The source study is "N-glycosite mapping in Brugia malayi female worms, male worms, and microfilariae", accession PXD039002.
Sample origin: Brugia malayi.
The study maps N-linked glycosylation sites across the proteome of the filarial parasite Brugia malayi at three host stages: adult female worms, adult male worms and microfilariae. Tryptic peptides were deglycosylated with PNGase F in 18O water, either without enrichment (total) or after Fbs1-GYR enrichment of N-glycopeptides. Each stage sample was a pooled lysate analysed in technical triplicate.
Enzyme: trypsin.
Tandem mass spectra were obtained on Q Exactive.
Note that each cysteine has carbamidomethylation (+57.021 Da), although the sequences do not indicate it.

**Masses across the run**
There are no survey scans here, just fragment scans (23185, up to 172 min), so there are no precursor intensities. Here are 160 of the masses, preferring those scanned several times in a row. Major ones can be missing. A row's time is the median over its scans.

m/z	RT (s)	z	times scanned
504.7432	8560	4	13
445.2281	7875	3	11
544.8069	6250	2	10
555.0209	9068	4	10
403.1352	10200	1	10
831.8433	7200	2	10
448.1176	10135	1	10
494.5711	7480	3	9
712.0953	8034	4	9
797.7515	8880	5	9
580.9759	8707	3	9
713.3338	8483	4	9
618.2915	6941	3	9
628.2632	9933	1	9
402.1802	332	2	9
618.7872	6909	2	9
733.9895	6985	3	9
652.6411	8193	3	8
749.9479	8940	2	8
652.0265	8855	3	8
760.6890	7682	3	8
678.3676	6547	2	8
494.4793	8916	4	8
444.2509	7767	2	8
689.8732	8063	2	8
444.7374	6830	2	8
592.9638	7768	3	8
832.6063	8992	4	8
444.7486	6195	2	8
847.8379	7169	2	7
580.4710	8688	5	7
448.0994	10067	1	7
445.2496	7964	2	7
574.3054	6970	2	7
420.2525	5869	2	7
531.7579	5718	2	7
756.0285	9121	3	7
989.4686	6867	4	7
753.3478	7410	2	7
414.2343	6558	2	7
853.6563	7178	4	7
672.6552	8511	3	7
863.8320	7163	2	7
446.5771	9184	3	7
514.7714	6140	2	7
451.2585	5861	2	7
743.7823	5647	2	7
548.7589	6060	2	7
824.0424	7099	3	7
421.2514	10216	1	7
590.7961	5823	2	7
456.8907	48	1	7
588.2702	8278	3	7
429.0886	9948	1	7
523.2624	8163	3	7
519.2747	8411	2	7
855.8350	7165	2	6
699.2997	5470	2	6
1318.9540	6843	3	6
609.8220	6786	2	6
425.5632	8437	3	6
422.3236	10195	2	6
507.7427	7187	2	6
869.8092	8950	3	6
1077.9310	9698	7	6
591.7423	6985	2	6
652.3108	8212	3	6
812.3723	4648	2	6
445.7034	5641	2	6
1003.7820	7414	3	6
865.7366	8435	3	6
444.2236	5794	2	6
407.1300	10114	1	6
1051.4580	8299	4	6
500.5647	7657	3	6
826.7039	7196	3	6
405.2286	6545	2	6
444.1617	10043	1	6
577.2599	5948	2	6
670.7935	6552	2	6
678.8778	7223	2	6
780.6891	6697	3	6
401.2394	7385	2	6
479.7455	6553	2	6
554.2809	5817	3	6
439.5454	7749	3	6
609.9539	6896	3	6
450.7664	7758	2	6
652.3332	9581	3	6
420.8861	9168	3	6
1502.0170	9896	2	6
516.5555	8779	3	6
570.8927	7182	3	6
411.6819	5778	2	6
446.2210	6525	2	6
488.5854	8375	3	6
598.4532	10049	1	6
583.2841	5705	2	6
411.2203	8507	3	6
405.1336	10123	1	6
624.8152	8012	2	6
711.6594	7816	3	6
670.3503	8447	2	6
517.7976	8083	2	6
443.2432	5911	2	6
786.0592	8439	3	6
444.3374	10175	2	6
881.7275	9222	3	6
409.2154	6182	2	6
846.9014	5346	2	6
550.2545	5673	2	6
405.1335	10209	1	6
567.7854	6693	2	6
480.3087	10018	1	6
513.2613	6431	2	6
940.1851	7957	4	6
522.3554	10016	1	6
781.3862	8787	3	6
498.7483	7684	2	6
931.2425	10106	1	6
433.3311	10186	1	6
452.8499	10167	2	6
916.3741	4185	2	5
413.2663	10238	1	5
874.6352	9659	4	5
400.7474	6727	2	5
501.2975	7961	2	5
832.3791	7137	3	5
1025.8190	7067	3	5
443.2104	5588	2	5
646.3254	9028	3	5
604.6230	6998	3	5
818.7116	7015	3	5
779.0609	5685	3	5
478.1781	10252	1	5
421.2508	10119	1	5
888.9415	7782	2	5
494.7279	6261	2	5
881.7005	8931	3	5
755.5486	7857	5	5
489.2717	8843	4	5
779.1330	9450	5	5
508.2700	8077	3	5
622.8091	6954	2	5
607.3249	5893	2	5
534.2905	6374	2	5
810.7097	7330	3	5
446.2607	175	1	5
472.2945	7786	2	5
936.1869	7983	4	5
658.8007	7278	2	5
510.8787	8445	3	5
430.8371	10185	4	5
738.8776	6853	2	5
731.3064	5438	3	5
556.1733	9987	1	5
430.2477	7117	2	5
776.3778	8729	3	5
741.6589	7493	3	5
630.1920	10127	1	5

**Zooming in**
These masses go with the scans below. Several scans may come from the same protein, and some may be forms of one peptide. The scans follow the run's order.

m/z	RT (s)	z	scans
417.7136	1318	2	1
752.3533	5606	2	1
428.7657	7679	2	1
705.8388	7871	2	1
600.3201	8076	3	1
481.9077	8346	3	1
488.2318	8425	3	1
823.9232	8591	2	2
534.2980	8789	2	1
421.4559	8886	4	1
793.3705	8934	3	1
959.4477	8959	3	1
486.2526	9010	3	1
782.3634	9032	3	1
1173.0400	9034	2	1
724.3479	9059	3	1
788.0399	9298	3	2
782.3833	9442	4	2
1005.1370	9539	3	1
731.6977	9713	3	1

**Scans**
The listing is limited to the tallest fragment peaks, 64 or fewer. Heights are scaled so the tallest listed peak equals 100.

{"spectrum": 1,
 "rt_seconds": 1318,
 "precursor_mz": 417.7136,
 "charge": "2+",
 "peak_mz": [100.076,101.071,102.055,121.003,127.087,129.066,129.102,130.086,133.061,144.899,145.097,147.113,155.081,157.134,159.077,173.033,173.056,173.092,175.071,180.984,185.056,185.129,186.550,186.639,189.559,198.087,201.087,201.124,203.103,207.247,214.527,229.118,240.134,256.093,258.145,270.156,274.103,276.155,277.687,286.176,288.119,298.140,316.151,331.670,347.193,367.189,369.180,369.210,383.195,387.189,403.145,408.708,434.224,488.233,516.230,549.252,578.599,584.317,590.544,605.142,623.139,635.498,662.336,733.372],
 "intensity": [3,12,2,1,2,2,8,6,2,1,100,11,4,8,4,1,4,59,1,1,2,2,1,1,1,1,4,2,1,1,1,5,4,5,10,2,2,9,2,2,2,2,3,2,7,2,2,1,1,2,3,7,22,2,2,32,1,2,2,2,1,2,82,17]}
Peaks accounted for: 147.11 y1 +K, 276.16 y2 +E, 347.19 y3 +A, 434.22 y4 +S, 549.25 y5 +D, 662.34 y6 +L, 331.67 y6^2, 733.37 y7 +A, 367.19 y7^2, 173.09 b2 +TA, 286.18 b3 +L, 488.23 b5 +DS, 129.10 y1-H2O, 130.09 y1-NH3, 258.15 y2-H2O, 155.08 b2-H2O, 383.20 b4-H2O, 145.10 a2, 408.71 parent-H2O^2, 157.13 int. AL-CO, 159.08 int. SA, 185.13 int. AL, 201.09 int. AE, 201.12 int. LD-CO, 229.12 int. LD, 256.09 int. DSA-H2O, 274.10 int. DSA, 288.12 int. SAE, 298.14 int. LDS-H2O, 316.15 int. LDS, 387.19 int. ALDS, 403.15 int. DSAE, 102.06 imm E
Proposed peptides:
  TALDSAEK 99%
Protein: BMA-SAX-7, isoform i (Bma-sax-7, A0A1I9G775)

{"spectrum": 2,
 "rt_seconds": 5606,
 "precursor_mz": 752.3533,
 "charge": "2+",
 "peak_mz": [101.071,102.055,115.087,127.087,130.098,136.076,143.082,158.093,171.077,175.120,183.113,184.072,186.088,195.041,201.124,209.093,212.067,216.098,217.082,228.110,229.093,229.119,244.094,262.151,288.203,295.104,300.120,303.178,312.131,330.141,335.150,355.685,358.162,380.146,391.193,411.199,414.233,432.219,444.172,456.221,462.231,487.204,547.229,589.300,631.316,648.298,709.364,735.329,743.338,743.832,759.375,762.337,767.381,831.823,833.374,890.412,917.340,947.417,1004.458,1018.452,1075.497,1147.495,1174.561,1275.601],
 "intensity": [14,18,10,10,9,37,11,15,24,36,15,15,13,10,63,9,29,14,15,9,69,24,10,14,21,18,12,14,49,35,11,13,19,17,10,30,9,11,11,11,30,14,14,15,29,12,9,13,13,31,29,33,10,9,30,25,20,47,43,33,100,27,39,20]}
Peaks accounted for: 175.12 y1 +R, 303.18 y2 +Q, 432.22 y3 +E, 631.32 y5 +AQ, 759.38 y6 +Q, 890.41 y7 +M, 1004.46 y8 +N, 1075.50 y9 +A, 1174.56 y10 +V, 1275.60 y11 +T, 229.09 b2 +NN, 330.14 b3 +T, 158.09 y1-NH3, 212.07 b2-NH3, 312.13 b3-H2O, 411.20 b4-H2O, 743.83 parent-NH3^2, 183.11 int. TV-H2O, 186.09 int. AN, 201.12 int. TV, 216.10 int. NT, 101.07 imm Q, 102.06 imm E
Proposed peptides:
  NNTVANMQAQEQR 99%
Protein: Uncharacterized protein (Bma-clik-1, A0A7I4NMH9)
Another precursor seems to contribute: DLEEANANADAESR, charge 2, m/z 752.83; its peaks: 229.12 b2, 262.15 y2, 358.16 b3, 391.19 y3, 462.23 y4, 487.20 b4, 648.30 y6, 762.34 y7, 833.37 y8, 947.42 y9, 1018.45 y10, 1147.50 y11

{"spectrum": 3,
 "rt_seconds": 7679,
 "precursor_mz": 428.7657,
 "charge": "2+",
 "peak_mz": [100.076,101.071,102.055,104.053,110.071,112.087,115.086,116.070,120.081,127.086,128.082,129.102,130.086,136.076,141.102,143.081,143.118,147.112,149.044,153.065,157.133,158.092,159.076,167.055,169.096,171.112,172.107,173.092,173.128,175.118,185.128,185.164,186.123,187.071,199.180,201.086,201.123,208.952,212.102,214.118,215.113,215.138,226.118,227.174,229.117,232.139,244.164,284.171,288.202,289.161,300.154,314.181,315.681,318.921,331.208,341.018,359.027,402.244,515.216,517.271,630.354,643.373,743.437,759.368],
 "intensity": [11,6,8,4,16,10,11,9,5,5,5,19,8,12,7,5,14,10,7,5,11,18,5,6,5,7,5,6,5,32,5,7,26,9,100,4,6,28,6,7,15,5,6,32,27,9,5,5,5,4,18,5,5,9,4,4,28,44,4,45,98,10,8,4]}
Peaks accounted for: 175.12 y1 +R, 232.14 y2 +G, 331.21 y3 +V, 402.24 y4 +A, 517.27 y5 +D, 630.35 y6 +I, 315.68 y6^2, 743.44 y7 +I, 227.17 b2 +LI, 158.09 y1-NH3, 215.11 y2-NH3, 314.18 y3-NH3, 199.18 a2, 143.12 int. AV-CO, 159.08 int. DA-CO, 171.11 int. AV, 187.07 int. DA, 201.12 int. ID-CO, 229.12 int. ID, 300.15 int. IDA, 112.09 imm R-NH3
Proposed peptides:
  LIIDAVGR 99%
Protein: BMA-SAX-7, isoform i (Bma-sax-7, A0A1I9G775)

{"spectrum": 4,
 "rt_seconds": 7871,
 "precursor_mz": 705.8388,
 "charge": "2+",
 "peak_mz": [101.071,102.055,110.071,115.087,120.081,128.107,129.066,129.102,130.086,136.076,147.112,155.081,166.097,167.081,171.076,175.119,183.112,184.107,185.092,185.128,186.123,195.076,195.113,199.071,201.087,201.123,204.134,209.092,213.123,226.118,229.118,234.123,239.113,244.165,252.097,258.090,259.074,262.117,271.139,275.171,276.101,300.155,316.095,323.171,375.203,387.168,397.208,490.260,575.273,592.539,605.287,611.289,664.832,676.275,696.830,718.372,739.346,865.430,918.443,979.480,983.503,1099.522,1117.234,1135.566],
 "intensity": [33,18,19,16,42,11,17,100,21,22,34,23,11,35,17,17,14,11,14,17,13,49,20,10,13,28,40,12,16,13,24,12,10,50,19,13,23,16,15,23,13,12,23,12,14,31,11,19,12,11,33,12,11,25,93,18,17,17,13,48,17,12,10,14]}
Peaks accounted for: 147.11 y1 +K, 204.13 y2 +G, 275.17 y3 +A, 490.26 y5 +SQ, 605.29 y6 +D, 718.37 y7 +L, 865.43 y8 +F, 979.48 y9 +N, 1135.57 y11 +GV, 276.10 b2 +QM[Oxidation], 129.10 y1-H2O, 130.09 y1-NH3, 186.12 y2-H2O, 258.09 b2-H2O, 259.07 b2-NH3, 316.10 b3-NH3, 676.28 b6-NH3, 101.07 a1, 696.83 parent-H2O^2, 271.14 int. GVN, 375.20 int. NFL, 120.08 imm F
Proposed peptides:
  QM[Oxidation]GVNFLDSQAGK 99%
Protein: Uncharacterized protein (Bma-clik-1, A0A7I4NMH9)

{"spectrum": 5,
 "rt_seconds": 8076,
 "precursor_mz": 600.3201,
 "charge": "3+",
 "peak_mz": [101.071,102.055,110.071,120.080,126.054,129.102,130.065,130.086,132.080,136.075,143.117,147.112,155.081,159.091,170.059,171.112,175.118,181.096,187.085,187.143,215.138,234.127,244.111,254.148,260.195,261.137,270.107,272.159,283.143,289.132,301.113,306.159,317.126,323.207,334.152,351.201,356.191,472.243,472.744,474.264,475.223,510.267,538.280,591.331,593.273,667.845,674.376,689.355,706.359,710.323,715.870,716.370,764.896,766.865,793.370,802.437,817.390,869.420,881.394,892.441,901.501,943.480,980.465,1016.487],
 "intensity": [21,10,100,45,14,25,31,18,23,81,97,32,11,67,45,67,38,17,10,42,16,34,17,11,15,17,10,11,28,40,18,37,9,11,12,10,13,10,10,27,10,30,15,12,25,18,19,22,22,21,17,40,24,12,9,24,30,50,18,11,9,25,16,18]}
Peaks accounted for: 175.12 y1 +R, 674.38 y6, 943.48 y9 +PGD, 472.24 y9^2, 715.87 y14^2, 171.11 b2 +VA, 272.16 b3 +T, 254.15 b3-H2O, 351.20 b4-H2O, 143.12 a2, 270.11 int. PGD, 102.06 imm E, 110.07 imm H, 472.74 y9^2 isotope
Proposed peptides:
  VATPPPGVHPGDGTELVR 90%
Protein: Tensin, putative (Bma-tns-1, A0A4E9FJH6)

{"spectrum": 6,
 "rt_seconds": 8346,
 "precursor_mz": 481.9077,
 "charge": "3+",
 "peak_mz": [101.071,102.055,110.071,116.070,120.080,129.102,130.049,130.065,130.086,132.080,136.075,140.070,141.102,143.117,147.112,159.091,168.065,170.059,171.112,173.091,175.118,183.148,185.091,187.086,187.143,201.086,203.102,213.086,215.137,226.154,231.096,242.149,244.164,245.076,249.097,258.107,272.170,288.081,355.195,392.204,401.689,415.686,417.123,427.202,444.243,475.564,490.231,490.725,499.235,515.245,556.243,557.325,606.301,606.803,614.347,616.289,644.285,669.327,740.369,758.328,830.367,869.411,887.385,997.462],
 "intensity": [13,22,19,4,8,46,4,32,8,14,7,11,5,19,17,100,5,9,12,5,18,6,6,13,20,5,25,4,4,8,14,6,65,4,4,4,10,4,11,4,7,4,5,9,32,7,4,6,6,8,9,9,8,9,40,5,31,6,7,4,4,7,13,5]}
Peaks accounted for: 147.11 y1 +K, 244.16 y2 +P, 444.24 y4 +AE, 557.33 y5 +I, 614.35 y6 +G, 515.25 b5, 644.29 b6 +E, 830.37 b7 +W, 415.69 b7^2, 887.39 b8 +G, 129.10 y1-H2O, 130.09 y1-NH3, 226.15 y2-H2O, 355.20 y3-H2O, 392.20 y7-NH3^2, 616.29 a6, 143.12 int. GI-CO, 171.11 int. GI, 173.09 int. AE-CO, 201.09 int. AE, 242.15 int. GIA, 245.08 int. DE, 288.08 int. GDD, 417.12 int. GDDE, 102.06 imm E, 159.09 imm W
Proposed peptides:
  KVGDDEWGIAEPK 99%
Protein: BMA-SAX-7, isoform i (Bma-sax-7, A0A1I9G775)

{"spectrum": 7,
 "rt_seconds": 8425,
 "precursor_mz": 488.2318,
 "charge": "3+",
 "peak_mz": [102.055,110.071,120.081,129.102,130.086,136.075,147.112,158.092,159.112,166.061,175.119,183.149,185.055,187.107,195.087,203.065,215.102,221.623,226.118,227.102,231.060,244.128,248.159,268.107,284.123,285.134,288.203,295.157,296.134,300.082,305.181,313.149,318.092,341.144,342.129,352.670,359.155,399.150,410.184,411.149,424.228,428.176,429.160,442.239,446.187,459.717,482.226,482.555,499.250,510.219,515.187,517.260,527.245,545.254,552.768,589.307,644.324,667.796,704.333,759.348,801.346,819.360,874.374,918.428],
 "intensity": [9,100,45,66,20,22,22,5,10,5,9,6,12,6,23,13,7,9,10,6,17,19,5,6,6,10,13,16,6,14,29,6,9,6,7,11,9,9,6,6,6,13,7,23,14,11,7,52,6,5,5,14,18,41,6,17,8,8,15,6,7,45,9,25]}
Peaks accounted for: 147.11 y1 +K, 248.16 y2 +T, 305.18 y3 +G, 442.24 y4 +H, 221.62 y4^2, 589.31 y5 +F, 295.16 y5^2, 704.33 y6 +D, 352.67 y6^2, 819.36 y7 +D, 410.18 y7^2, 918.43 y8 +V, 459.72 y8^2, 552.77 y10^2 +SV, 667.80 y12^2 +DD, 244.13 b2 +KD, 359.16 b3 +D, 446.19 b4 +S, 545.25 b5 +V, 644.32 b6 +V, 759.35 b7 +D, 874.37 b8 +D, 129.10 y1-H2O, 130.09 y1-NH3, 424.23 y4-H2O, 801.35 y7-H2O, 226.12 b2-H2O, 227.10 b2-NH3, 341.14 b3-H2O, 342.13 b3-NH3, 428.18 b4-H2O, 429.16 b4-NH3, 527.25 b5-H2O, 517.26 a5, 482.23 parent-H2O^3, 482.56 parent-NH3^3, 159.11 int. SV-CO, 185.06 int. DS-H2O, 187.11 int. SV, 195.09 int. HG, 203.07 int. DS, 215.10 int. VD, 231.06 int. DD, 285.13 int. FH, 296.13 int. HGT, 300.08 int. DDS-H2O, 318.09 int. DDS, 515.19 int. DDFH, 110.07 imm H, 120.08 imm F
Proposed peptides:
  KDDSVVDDFHGTK 99%
Protein: Prolyl endopeptidase (Bm9037, A0A0J9XPQ6)

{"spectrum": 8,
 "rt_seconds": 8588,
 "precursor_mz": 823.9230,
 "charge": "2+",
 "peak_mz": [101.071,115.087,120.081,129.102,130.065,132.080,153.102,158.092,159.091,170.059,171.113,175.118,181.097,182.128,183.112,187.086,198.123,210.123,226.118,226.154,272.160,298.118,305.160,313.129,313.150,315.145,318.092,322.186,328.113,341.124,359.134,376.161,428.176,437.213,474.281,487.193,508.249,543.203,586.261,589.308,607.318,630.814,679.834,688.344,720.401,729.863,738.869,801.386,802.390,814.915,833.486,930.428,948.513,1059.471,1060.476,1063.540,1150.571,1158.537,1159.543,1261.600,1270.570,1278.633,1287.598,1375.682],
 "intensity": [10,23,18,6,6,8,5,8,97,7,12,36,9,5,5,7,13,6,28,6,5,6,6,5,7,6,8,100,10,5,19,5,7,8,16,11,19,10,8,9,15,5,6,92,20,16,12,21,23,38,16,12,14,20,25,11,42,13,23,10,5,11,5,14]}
Peaks accounted for: 175.12 y1 +R, 322.19 y2 +F, 437.21 y3 +D, 508.25 y4 +A, 607.32 y5 +V, 720.40 y6 +L, 833.49 y7 +I, 948.51 y8 +D, 1063.54 y9 +D, 1150.57 y10 +S, 1278.63 y11 +Q, 1375.68 y12 +P, 688.34 y12^2, 738.87 y13^2 +T, 171.11 b2 +LG, 272.16 b3 +T, 158.09 y1-NH3, 305.16 y2-NH3, 589.31 y5-H2O, 1261.60 y11-NH3, 630.81 y11-H2O^2, 679.83 y12-NH3^2, 729.86 y13-H2O^2, 153.10 b2-H2O, 814.92 parent-H2O^2, 198.12 int. PQ-CO, 226.12 int. PQ, 313.15 int. PQS, 318.09 int. SDD, 428.18 int. PQSD, 543.20 int. PQSDD, 101.07 imm Q, 120.08 imm F
Proposed peptides:
  LGTPQSDDILVADFR 99%
Protein: Prolyl endopeptidase (Bm9037, A0A0J9XPQ6)
Another precursor seems to contribute: DGWQVEEPDDWLR, charge 2, m/z 822.87; its peaks: 359.13 b3, 474.28 y3, 487.19 b4, 586.26 b5, 801.39 y6, 930.43 y7, 1059.47 y8, 1158.54 y9

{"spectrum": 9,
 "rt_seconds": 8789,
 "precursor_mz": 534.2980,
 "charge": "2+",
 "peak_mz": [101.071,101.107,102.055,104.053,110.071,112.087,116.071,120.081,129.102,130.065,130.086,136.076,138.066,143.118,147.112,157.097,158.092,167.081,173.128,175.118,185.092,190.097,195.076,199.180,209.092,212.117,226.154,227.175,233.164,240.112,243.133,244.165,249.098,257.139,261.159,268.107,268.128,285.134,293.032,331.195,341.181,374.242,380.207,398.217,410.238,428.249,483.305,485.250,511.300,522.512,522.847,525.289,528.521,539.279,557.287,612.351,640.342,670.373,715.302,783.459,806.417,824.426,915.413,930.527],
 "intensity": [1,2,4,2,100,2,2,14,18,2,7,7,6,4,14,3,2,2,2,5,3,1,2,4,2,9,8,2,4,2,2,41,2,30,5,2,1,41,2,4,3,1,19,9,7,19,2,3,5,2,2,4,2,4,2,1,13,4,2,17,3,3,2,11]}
Peaks accounted for: 147.11 y1 +K, 244.17 y2 +P, 331.20 y3 +S, 428.25 y4 +P, 557.29 y5 +E, 670.37 y6 +I, 783.46 y7 +L, 930.53 y8 +F, 285.13 b2 +HF, 398.22 b3 +L, 511.30 b4 +I, 640.34 b5 +E, 824.43 b7 +PS, 129.10 y1-H2O, 130.09 y1-NH3, 226.15 y2-H2O, 410.24 y4-H2O, 539.28 y5-H2O, 380.21 b3-H2O, 806.42 b7-H2O, 257.14 a2, 483.31 a4, 612.35 a5, 525.29 parent-H2O^2, 157.10 int. PS-CO, 167.08 int. PS-H2O, 185.09 int. PS, 199.18 int. LI-CO, 227.18 int. LI, 233.16 int. FL-CO, 243.13 int. IE, 261.16 int. FL, 374.24 int. FLI, 101.11 imm K, 102.06 imm E, 110.07 imm H, 120.08 imm F
Proposed peptides:
  HFLIEPSPK 99%
Protein: Tensin, putative (Bma-tns-1, A0A4E9FJH6)

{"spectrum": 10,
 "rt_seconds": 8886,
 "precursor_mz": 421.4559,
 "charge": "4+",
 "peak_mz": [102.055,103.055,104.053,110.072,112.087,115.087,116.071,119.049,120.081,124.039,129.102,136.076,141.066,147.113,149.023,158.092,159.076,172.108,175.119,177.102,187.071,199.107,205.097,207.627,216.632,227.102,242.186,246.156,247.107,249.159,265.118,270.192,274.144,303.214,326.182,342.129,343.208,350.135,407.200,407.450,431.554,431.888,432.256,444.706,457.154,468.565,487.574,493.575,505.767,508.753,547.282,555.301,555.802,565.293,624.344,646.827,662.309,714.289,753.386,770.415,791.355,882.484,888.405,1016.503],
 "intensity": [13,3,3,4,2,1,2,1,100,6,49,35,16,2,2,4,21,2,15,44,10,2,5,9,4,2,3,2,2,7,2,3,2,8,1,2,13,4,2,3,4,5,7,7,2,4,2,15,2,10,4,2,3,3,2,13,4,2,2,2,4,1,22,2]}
Peaks accounted for: 175.12 y1 +R, 303.21 y2 +K, 432.26 y3 +E, 216.63 y3^2, 547.28 y4 +D, 274.14 y4^2, 662.31 y5 +D, 791.36 y6 +E, 888.41 y7 +P, 444.71 y7^2, 1016.50 y8 +K, 508.75 y8^2, 565.29 y9^2 +I, 646.83 y10^2 +Y, 431.55 y10^3, 493.58 y12^3 +GE, 407.20 y13^4 +F, 205.10 b2 +GF, 158.09 y1-NH3, 207.63 y3-H2O^2, 177.10 a2, 159.08 int. GE-CO, 187.07 int. GE, 199.11 int. PE-CO, 227.10 int. PE, 242.19 int. IK, 342.13 int. PED, 350.14 int. GEY, 457.15 int. PEDD, 714.29 int. PEDDEK, 102.06 imm E, 112.09 imm R-NH3, 120.08 imm F, 136.08 imm Y, 407.45 y13^4 isotope, 431.89 y10^3 isotope
Proposed peptides:
  GFGEYIKPEDDEKR 99%
Protein: BMA-SAX-7, isoform i (Bma-sax-7, A0A1I9G775)

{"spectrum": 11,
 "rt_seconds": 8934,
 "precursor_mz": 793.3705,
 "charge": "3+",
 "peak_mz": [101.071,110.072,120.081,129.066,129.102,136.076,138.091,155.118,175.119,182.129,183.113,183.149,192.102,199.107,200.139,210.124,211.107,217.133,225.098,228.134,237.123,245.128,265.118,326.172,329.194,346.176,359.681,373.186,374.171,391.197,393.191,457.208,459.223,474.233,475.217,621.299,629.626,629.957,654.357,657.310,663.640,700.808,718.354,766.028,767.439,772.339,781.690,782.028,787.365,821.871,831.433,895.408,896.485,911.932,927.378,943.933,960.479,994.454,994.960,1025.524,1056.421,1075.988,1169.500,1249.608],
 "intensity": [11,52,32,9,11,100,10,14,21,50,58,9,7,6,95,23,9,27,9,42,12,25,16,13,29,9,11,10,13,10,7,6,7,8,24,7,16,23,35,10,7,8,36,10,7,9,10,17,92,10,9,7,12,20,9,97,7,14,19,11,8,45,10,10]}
Peaks accounted for: 175.12 y1 +R, 393.19 y3 +M[Oxidation]A, 621.30 y5 +LD, 718.35 y6 +P, 359.68 y6^2, 831.43 y7 +L, 960.48 y8 +E, 657.31 y11^2 +SHE, 772.34 y13^2 +DD, 821.87 y14^2 +V, 895.41 y15^2 +F, 943.93 y16^2 +P, 994.45 y17^2 +T, 1075.99 y18^2 +Y, 228.13 b2 +QV, 391.20 b3 +Y, 329.19 y3-CH4SO, 654.36 y6-CH4SO, 767.44 y7-CH4SO, 896.49 y8-CH4SO, 1025.52 y9-CH4SO, 1249.61 y11-CH4SO, 911.93 y16-CH4SO^2, 210.12 b2-H2O, 211.11 b2-NH3, 373.19 b3-H2O, 374.17 b3-NH3, 474.23 b4-H2O, 475.22 b4-NH3, 700.81 b12-H2O^2, 101.07 a1, 200.14 a2, 787.37 parent-H2O^3, 199.11 int. TP, 217.13 int. PF-CO, 225.10 int. SH, 237.12 int. YT-CO, 245.13 int. PF, 265.12 int. YT, 326.17 int. PLD, 346.18 int. TPF, 459.22 int. PFVD, 110.07 imm H, 120.08 imm F, 136.08 imm Y, 994.96 y17^2 isotope
Proposed peptides:
  QVYTPFVDDSHEELPLDM[Oxidation]AR 99%
Protein: Uncharacterized protein (Bma-clik-1, A0A7I4NMH9)

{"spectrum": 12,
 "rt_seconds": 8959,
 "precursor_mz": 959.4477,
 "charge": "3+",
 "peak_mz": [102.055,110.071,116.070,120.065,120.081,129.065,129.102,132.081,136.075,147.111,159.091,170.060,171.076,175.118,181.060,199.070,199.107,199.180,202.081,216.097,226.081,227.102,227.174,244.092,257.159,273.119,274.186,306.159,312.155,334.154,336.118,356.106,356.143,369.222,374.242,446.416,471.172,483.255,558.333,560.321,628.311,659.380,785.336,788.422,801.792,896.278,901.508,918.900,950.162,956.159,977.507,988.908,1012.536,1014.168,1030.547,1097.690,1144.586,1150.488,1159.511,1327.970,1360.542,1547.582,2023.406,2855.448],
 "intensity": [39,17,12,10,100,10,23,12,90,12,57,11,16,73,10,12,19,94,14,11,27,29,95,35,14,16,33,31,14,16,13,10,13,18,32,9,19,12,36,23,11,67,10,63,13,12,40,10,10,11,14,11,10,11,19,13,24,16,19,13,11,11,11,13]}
Peaks accounted for: 175.12 y1 +R, 274.19 y2 +V, 558.33 y5 +GNI, 659.38 y6 +T, 788.42 y7 +E, 901.51 y8 +L, 1030.55 y9 +E, 1144.59 y10 +N, 227.17 b2 +II, 374.24 b3 +F, 560.32 b4 +W, 257.16 y2-NH3, 1012.54 y9-H2O, 628.31 y11-H2O^2, 1150.49 y20-NH3^2, 199.18 a2, 199.11 int. PE-CO, 202.08 int. SN, 216.10 int. EN-CO, 226.08 int. EN-H2O, 227.10 int. PE, 244.09 int. EN, 273.12 int. TGN, 306.16 int. FW-CO, 334.15 int. FW, 356.14 int. PEE, 471.17 int. PEED, 102.06 imm E, 120.08 imm F, 159.09 imm W
Proposed peptides:
  IIFWPEEDENESNENELETGNIVR 99%
Protein: BMA-SAX-7, isoform i (Bma-sax-7, A0A1I9G775)

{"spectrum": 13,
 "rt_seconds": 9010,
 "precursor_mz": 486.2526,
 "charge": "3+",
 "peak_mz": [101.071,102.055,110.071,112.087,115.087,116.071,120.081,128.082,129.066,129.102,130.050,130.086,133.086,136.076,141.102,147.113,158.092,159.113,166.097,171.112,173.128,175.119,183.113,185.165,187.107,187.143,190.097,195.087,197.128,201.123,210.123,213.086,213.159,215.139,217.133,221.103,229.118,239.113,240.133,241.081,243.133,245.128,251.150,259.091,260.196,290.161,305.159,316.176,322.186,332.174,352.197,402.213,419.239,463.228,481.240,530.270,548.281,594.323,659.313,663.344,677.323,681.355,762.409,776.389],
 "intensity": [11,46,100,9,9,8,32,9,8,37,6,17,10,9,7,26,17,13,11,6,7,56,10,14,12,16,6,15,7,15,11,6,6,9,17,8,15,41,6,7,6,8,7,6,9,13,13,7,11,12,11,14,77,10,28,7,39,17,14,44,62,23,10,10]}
Peaks accounted for: 175.12 y1 +R, 322.19 y2 +F, 419.24 y3 +P, 210.12 y3^2, 548.28 y4 +E, 677.32 y5 +E, 776.39 y6 +V, 239.11 b2 +HT, 352.20 b3 +I, 481.24 b4 +E, 594.32 b5 +L, 681.36 b6 +S, 158.09 y1-NH3, 305.16 y2-NH3, 402.21 y3-NH3, 530.27 y4-H2O, 659.31 y5-H2O, 221.10 b2-H2O, 463.23 b4-H2O, 663.34 b6-H2O, 332.17 b6-H2O^2, 762.41 b7-H2O, 159.11 int. SV-CO, 173.13 int. LS-CO, 183.11 int. LS-H2O, 187.11 int. SV, 187.14 int. TI-CO, 197.13 int. TI-H2O, 201.12 int. LS, 215.14 int. TI, 217.13 int. PF-CO, 229.12 int. VE, 241.08 int. EE-H2O, 243.13 int. IE, 245.13 int. PF, 259.09 int. EE, 102.06 imm E, 110.07 imm H, 112.09 imm R-NH3, 120.08 imm F
Proposed peptides:
  HTIELSVEEPFR 99%
Protein: BMA-SAX-7, isoform i (Bma-sax-7, A0A1I9G775)

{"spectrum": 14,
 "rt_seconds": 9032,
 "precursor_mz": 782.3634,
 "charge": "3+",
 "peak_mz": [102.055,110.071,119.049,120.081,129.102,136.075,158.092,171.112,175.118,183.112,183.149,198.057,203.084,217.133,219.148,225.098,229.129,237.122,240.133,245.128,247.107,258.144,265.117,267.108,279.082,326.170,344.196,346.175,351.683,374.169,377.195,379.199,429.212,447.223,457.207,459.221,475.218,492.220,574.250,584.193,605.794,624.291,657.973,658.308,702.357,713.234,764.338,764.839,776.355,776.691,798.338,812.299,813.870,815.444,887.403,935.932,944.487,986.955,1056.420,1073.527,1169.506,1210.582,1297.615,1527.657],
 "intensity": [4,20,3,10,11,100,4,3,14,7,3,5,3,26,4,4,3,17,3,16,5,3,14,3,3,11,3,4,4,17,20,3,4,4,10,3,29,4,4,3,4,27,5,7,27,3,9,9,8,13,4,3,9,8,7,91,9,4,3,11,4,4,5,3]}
Peaks accounted for: 175.12 y1 +R, 377.20 y3 +MA, 492.22 y4 +D, 702.36 y6 +PL, 351.68 y6^2, 815.44 y7 +L, 944.49 y8 +E, 1073.53 y9 +E, 1210.58 y10 +H, 605.79 y10^2, 1297.62 y11 +S, 1527.66 y13 +DD, 764.34 y13^2, 813.87 y14^2 +V, 887.40 y15^2 +F, 935.93 y16^2 +P, 657.97 y17^3 +T, 374.17 b3 +[Gln->pyro-Glu]-QVY, 475.22 b4 +T, 158.09 y1-NH3, 229.13 y2-NH3, 457.21 b4-H2O, 183.11 a2, 346.18 a3, 447.22 a4, 776.36 parent-H2O^3, 776.69 parent-NH3^3, 203.08 int. MA, 217.13 int. PF-CO, 225.10 int. SH, 237.12 int. YT-CO, 245.13 int. PF, 247.11 int. YT-H2O, 265.12 int. YT, 267.11 int. HE, 326.17 int. PLD, 344.20 int. PFV, 459.22 int. PFVD, 574.25 int. PFVDD, 102.06 imm E, 110.07 imm H, 120.08 imm F, 136.08 imm Y, 658.31 y17^3 isotope, 764.84 y13^2 isotope
Proposed peptides:
  [Gln->pyro-Glu]-QVYTPFVDDSHEELPLDMAR 99%
Protein: Uncharacterized protein (Bma-clik-1, A0A7I4NMH9)

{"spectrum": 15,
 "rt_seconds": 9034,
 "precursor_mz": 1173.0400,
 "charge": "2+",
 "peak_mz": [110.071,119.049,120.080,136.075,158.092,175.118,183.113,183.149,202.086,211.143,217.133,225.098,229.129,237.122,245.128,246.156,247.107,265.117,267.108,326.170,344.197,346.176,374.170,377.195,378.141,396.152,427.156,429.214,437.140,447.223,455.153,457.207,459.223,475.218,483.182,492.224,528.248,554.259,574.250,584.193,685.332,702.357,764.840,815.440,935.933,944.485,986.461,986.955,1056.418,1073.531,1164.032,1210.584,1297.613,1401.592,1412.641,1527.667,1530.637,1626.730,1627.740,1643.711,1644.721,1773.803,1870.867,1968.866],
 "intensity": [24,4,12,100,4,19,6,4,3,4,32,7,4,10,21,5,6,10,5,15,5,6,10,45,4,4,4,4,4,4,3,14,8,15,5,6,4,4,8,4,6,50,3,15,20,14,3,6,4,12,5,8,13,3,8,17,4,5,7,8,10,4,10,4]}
The same neutral mass as scan 14, at another charge and at about the same time. Shared peaks include that scan's y6, y7, y8, y9, y10, y11, y13 and y16^2.
Peaks accounted for: 175.12 y1 +R, 246.16 y2 +A, 377.20 y3 +M, 492.22 y4 +D, 702.36 y6 +PL, 815.44 y7 +L, 944.49 y8 +E, 1073.53 y9 +E, 1210.58 y10 +H, 1297.61 y11 +S, 1412.64 y12 +D, 1527.67 y13 +D, 1626.73 y14 +V, 1773.80 y15 +F, 1870.87 y16 +P, 935.93 y16^2, 986.46 y17^2 +T, 374.17 b3 +[Gln->pyro-Glu]-QVY, 475.22 b4 +T, 1401.59 b12, 1530.64 b13 +E, 1643.71 b14 +L, 1968.87 b17 +PLD, 158.09 y1-NH3, 229.13 y2-NH3, 685.33 y6-NH3, 457.21 b4-H2O, 554.26 b5-H2O, 183.11 a2, 346.18 a3, 447.22 a4, 1164.03 parent-H2O^2, 183.15 int. LP-CO, 211.14 int. LP, 217.13 int. PF-CO, 225.10 int. SH, 237.12 int. YT-CO, 245.13 int. PF, 247.11 int. YT-H2O, 265.12 int. YT, 267.11 int. HE, 326.17 int. PLD, 344.20 int. PFV, 378.14 int. HEE-H2O, 396.15 int. HEE, 455.15 int. DDSH, 459.22 int. PFVD, 483.18 int. SHEE, 528.25 int. PLDMA, 574.25 int. PFVDD, 110.07 imm H, 120.08 imm F, 136.08 imm Y, 986.96 y17^2 isotope, 1627.74 y14 isotope, 1644.72 b14 isotope
Proposed peptides:
  [Gln->pyro-Glu]-QVYTPFVDDSHEELPLDMAR 99%
Protein: Uncharacterized protein (Bma-clik-1, A0A7I4NMH9)

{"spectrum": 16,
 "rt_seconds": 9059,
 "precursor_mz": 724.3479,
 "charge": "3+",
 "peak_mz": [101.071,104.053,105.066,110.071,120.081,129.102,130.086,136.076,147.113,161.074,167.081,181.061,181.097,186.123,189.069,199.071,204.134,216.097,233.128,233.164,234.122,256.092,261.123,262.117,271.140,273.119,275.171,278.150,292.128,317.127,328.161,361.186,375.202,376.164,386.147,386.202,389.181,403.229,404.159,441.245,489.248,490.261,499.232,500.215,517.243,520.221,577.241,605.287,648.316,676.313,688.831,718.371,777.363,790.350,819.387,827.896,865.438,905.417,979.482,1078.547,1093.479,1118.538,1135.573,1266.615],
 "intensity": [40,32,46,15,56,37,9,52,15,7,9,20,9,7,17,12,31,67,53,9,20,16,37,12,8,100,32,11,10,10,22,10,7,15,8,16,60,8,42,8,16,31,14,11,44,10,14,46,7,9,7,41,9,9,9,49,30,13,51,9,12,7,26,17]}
Against scan 4, this peptide measures about 760.36 Da heavier. Recurring here: that scan's y2, y3, y5, y6, y7, y8, y9 and y11.
Peaks accounted for: 147.11 y1 +K, 204.13 y2 +G, 275.17 y3 +A, 403.23 y4 +Q, 490.26 y5 +S, 605.29 y6 +D, 718.37 y7 +L, 865.44 y8 +F, 979.48 y9 +N, 1078.55 y10 +V, 1135.57 y11 +G, 1266.62 y12 +M, 827.90 y15^2 +PYQ, 216.10 b2 +SQ, 273.12 b3 +G, 404.16 b4 +M, 517.24 b5 +I, 777.36 b7 +PY, 905.42 b8 +Q, 1093.48 b10 +MG, 129.10 y1-H2O, 130.09 y1-NH3, 186.12 y2-H2O, 386.20 y4-NH3, 1118.54 y11-NH3, 688.83 y13-H2O^2, 819.39 y15-NH3^2, 199.07 b2-NH3, 256.09 b3-NH3, 386.15 b4-H2O, 499.23 b5-H2O, 500.22 b5-NH3, 376.16 a4, 489.25 a5, 161.07 int. GM-CO, 189.07 int. GM, 233.13 int. PY-CO, 234.12 int. NF-CO, 261.12 int. PY, 262.12 int. NF, 271.14 int. GVN, 292.13 int. YQ, 317.13 int. QGM, 361.19 int. VNF, 375.20 int. NFL, 389.18 int. PYQ, 520.22 int. PYQM, 577.24 int. PYQMG, 676.31 int. PYQMGV, 101.07 imm Q, 104.05 imm M, 120.08 imm F, 136.08 imm Y
Proposed peptides:
  SQGMIPYQMGVNFLDSQAGK 99%
Protein: Uncharacterized protein (Bma-clik-1, A0A7I4NMH9)

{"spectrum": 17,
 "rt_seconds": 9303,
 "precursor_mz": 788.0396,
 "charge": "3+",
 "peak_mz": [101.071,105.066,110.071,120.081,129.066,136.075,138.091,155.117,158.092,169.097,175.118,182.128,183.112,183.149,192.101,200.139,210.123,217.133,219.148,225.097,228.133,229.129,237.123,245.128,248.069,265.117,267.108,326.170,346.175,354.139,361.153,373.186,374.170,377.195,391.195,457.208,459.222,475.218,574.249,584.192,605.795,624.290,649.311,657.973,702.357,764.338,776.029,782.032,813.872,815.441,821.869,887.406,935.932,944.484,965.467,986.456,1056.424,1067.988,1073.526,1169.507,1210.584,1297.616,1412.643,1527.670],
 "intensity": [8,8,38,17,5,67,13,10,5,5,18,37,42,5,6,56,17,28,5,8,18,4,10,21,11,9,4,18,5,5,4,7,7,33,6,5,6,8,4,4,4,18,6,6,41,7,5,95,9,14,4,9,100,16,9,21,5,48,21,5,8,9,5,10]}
Against scan 11, the neutral mass is about 15.99 Da lighter. The peaks in common include scan 11's b2, b3 and y1. Moved by the same mass, divided by the ion's charge: that scan's y3 to 377.20, y6 to 702.36, y7 to 815.44, y8 to 944.48, y11^2 to 649.31.
Peaks accounted for: 175.12 y1 +R, 377.20 y3 +MA, 702.36 y6 +PLD, 815.44 y7 +L, 944.48 y8 +E, 1073.53 y9 +E, 1210.58 y10 +H, 605.80 y10^2, 1297.62 y11 +S, 649.31 y11^2, 1412.64 y12 +D, 1527.67 y13 +D, 764.34 y13^2, 813.87 y14^2 +V, 887.41 y15^2 +F, 986.46 y17^2 +TP, 657.97 y17^3, 1067.99 y18^2 +Y, 228.13 b2 +QV, 391.20 b3 +Y, 158.09 y1-NH3, 229.13 y2-NH3, 210.12 b2-H2O, 373.19 b3-H2O, 374.17 b3-NH3, 475.22 b4-NH3, 821.87 b14-H2O^2, 101.07 a1, 200.14 a2, 782.03 parent-H2O^3, 217.13 int. PF-CO, 225.10 int. SH, 237.12 int. YT-CO, 245.13 int. PF, 265.12 int. YT, 267.11 int. HE, 326.17 int. PLD, 346.18 int. TPF, 354.14 int. SHE, 457.21 int. PLDM, 459.22 int. PFVD, 574.25 int. PFVDD, 110.07 imm H, 120.08 imm F, 136.08 imm Y
Proposed peptides:
  QVYTPFVDDSHEELPLDMAR 99%
Protein: Uncharacterized protein (Bma-clik-1, A0A7I4NMH9)

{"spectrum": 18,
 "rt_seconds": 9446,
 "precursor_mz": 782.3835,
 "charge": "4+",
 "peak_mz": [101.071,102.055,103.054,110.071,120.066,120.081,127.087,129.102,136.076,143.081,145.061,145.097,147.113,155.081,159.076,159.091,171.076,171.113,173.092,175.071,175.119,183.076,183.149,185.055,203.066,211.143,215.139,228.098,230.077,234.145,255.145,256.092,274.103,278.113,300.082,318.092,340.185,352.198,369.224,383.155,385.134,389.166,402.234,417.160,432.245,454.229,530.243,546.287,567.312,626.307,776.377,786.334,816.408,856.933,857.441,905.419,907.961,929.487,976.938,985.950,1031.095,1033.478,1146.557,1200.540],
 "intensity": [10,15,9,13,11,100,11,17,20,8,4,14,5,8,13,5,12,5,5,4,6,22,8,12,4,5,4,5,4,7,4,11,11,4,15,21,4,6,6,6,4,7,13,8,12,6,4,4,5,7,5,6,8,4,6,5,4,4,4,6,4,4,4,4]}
Peaks accounted for: 147.11 y1 +K, 402.23 y4 +PGT, 816.41 y8, 929.49 y9 +I, 1200.54 b11, 985.95 b18^2, 129.10 y1-H2O, 211.14 b2-NH3, 976.94 b18-H2O^2, 101.07 imm Q, 102.06 imm E, 159.09 imm W
Proposed peptides:
  KVGDDEWGIAEPKDDDLSVQIGDLEPGTK 60%
Protein: BMA-SAX-7, isoform i (Bma-sax-7, A0A1I9G775), if the peptide is right
Another precursor seems to contribute: DSDVITPLENILQETENPTSK, charge 3, m/z 781.72; its peaks: 203.07 b2, 234.15 y2, 318.09 b3, 417.16 b4, 432.25 y4, 530.24 b5, 546.29 y5, 776.38 y7, 905.42 y8, 1033.48 y9, 1146.56 y10

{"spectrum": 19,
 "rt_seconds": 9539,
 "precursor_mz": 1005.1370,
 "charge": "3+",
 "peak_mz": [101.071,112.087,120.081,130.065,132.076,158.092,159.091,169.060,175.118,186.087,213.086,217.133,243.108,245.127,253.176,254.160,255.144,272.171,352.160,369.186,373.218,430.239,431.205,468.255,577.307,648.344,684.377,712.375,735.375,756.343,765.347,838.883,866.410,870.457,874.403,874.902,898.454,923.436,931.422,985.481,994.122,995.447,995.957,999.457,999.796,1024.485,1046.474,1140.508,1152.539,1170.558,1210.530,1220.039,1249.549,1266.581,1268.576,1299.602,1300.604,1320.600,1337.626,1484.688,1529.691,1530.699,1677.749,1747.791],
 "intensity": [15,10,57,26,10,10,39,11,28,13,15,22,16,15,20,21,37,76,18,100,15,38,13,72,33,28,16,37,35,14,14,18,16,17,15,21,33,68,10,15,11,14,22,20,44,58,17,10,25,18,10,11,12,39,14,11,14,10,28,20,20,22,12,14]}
Peaks accounted for: 175.12 y1 +R, 272.17 y2 +P, 373.22 y3 +T, 430.24 y4 +G, 577.31 y5 +F, 648.34 y6 +A, 735.38 y7 +S, 866.41 y8 +M, 923.44 y9 +G, 1024.49 y10 +T, 1152.54 y11 +Q, 1266.58 y12 +N, 1337.63 y13 +A, 1484.69 y14 +F, 254.16 b2 +RP, 369.19 b3 +D, 468.26 b4 +V, 712.38 b6 +PF, 898.45 b7 +W, 985.48 b8 +S, 1170.56 b10 +GQ, 1299.60 b11 +E, 1529.69 b13 +TE, 765.35 b13^2, 838.88 b14^2 +F, 1747.79 b15 +A, 874.40 b15^2, 931.42 b16^2 +N, 995.45 b17^2 +Q, 158.09 y1-NH3, 255.14 y2-NH3, 1249.55 y12-NH3, 1320.60 y13-NH3, 352.16 b3-NH3, 756.34 b13-H2O^2, 1210.53 b22-NH3^2, 684.38 a6, 870.46 a7, 999.46 parent-NH3^3, 186.09 int. GQ, 213.09 int. PD, 217.13 int. PF-CO, 243.11 int. NQ, 245.13 int. PF, 431.21 int. PFW, 101.07 imm Q, 112.09 imm R-NH3, 120.08 imm F, 159.09 imm W, 874.90 b15^2 isotope, 995.96 b17^2 isotope, 999.80 parent-NH3^3 isotope, 1300.60 b11 isotope, 1530.70 b13 isotope
Proposed peptides:
  RPDVPFWSGQETEFANQTGMSAFGTPR 99%
Protein: Uncharacterized protein (Bma-clik-1, A0A7I4NMH9)

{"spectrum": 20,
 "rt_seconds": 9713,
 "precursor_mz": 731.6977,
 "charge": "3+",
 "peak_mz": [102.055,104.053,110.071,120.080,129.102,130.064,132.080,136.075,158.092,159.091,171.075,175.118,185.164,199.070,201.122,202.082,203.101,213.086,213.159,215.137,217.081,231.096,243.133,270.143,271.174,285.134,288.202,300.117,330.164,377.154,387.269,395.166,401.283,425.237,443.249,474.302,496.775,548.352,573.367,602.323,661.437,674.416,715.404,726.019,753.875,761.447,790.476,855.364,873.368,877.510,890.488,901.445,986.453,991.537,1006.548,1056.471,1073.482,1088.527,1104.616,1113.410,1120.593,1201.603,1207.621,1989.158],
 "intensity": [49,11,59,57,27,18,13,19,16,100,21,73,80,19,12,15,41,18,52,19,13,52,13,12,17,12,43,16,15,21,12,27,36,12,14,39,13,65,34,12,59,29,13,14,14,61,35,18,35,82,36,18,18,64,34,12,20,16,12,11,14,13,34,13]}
Peaks accounted for: 175.12 y1 +R, 288.20 y2 +L, 401.28 y3 +I, 548.35 y4 +F, 661.44 y5 +L, 790.48 y6 +E, 877.51 y7 +S, 1006.55 y8 +E, 1120.59 y9 +N, 1207.62 y10 +S, 395.17 b3 +EQH, 873.37 b7, 986.45 b8 +I, 1073.48 b9 +S, 158.09 y1-NH3, 271.17 y2-NH3, 377.15 b3-H2O, 855.36 b7-H2O, 102.06 a1, 726.02 parent-NH3^3, 199.07 int. ES-H2O, 201.12 int. IS, 202.08 int. SN, 203.10 int. TT, 213.09 int. TE-H2O, 215.14 int. EI-CO, 217.08 int. ES, 231.10 int. TE, 243.13 int. EI, 285.13 int. HF, 330.16 int. EIS, 110.07 imm H, 120.08 imm F
Proposed peptides:
  EQHFTTEISNESELFILR 99%
Protein: alpha-glucosidase (bma-aagr-2, A0A0H5SBG3)

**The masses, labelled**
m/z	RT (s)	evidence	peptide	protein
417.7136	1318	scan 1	TALDSAEK	Bma-sax-7
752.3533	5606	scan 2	NNTVANMQAQEQR	Bma-clik-1
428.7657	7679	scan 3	LIIDAVGR	Bma-sax-7
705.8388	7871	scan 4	QM[Oxidation]GVNFLDSQAGK	Bma-clik-1
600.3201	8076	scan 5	VATPPPGVHPGDGTELVR	Bma-tns-1
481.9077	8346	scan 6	KVGDDEWGIAEPK	Bma-sax-7
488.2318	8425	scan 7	KDDSVVDDFHGTK	Prolyl endopeptidase (A0A0J9XPQ6)
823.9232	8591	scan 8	LGTPQSDDILVADFR	Prolyl endopeptidase (A0A0J9XPQ6)
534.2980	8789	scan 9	HFLIEPSPK	Bma-tns-1
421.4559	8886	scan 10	GFGEYIKPEDDEKR	Bma-sax-7
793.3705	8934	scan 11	QVYTPFVDDSHEELPLDM[Oxidation]AR	Bma-clik-1
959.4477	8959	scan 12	IIFWPEEDENESNENELETGNIVR	Bma-sax-7
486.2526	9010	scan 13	HTIELSVEEPFR	Bma-sax-7
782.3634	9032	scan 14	[Gln->pyro-Glu]-QVYTPFVDDSHEELPLDMAR	Bma-clik-1
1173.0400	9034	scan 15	[Gln->pyro-Glu]-QVYTPFVDDSHEELPLDMAR	Bma-clik-1
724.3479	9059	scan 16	SQGMIPYQMGVNFLDSQAGK	Bma-clik-1
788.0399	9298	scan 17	QVYTPFVDDSHEELPLDMAR	Bma-clik-1
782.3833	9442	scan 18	KVGDDEWGIAEPKDDDLSVQIGDLEPGTK (uncertain)	Bma-sax-7, if the peptide is right
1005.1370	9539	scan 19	RPDVPFWSGQETEFANQTGMSAFGTPR	Bma-clik-1
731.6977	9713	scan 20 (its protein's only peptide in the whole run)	EQHFTTEISNESELFILR	bma-aagr-2 (rests on one peptide)

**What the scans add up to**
- Scans 1, 3, 6, 10, 12 and 13: 6 peptides of BMA-SAX-7, isoform i (Bma-sax-7, A0A1I9G775). These scans cover residues 355-362, 471-478, 667-678, 747-770, 1002-1014 and 1121-1134 of its 1192 residues. Scan 18 may belong here too.
- Scans 2, 4, 11, 14, 15, 16, 17 and 19: 5 peptides of Uncharacterized protein (Bma-clik-1, A0A7I4NMH9). These scans cover residues 308-340 and 348-394 of its 405 residues.
- Scans 5 and 9: 2 peptides of Tensin, putative (Bma-tns-1, A0A4E9FJH6). These scans cover residues 1220-1246 of its 1449 residues.
- Scans 7 and 8: 2 peptides of Prolyl endopeptidase (Bm9037, A0A0J9XPQ6). These scans cover residues 81-93 and 284-298 of its 786 residues.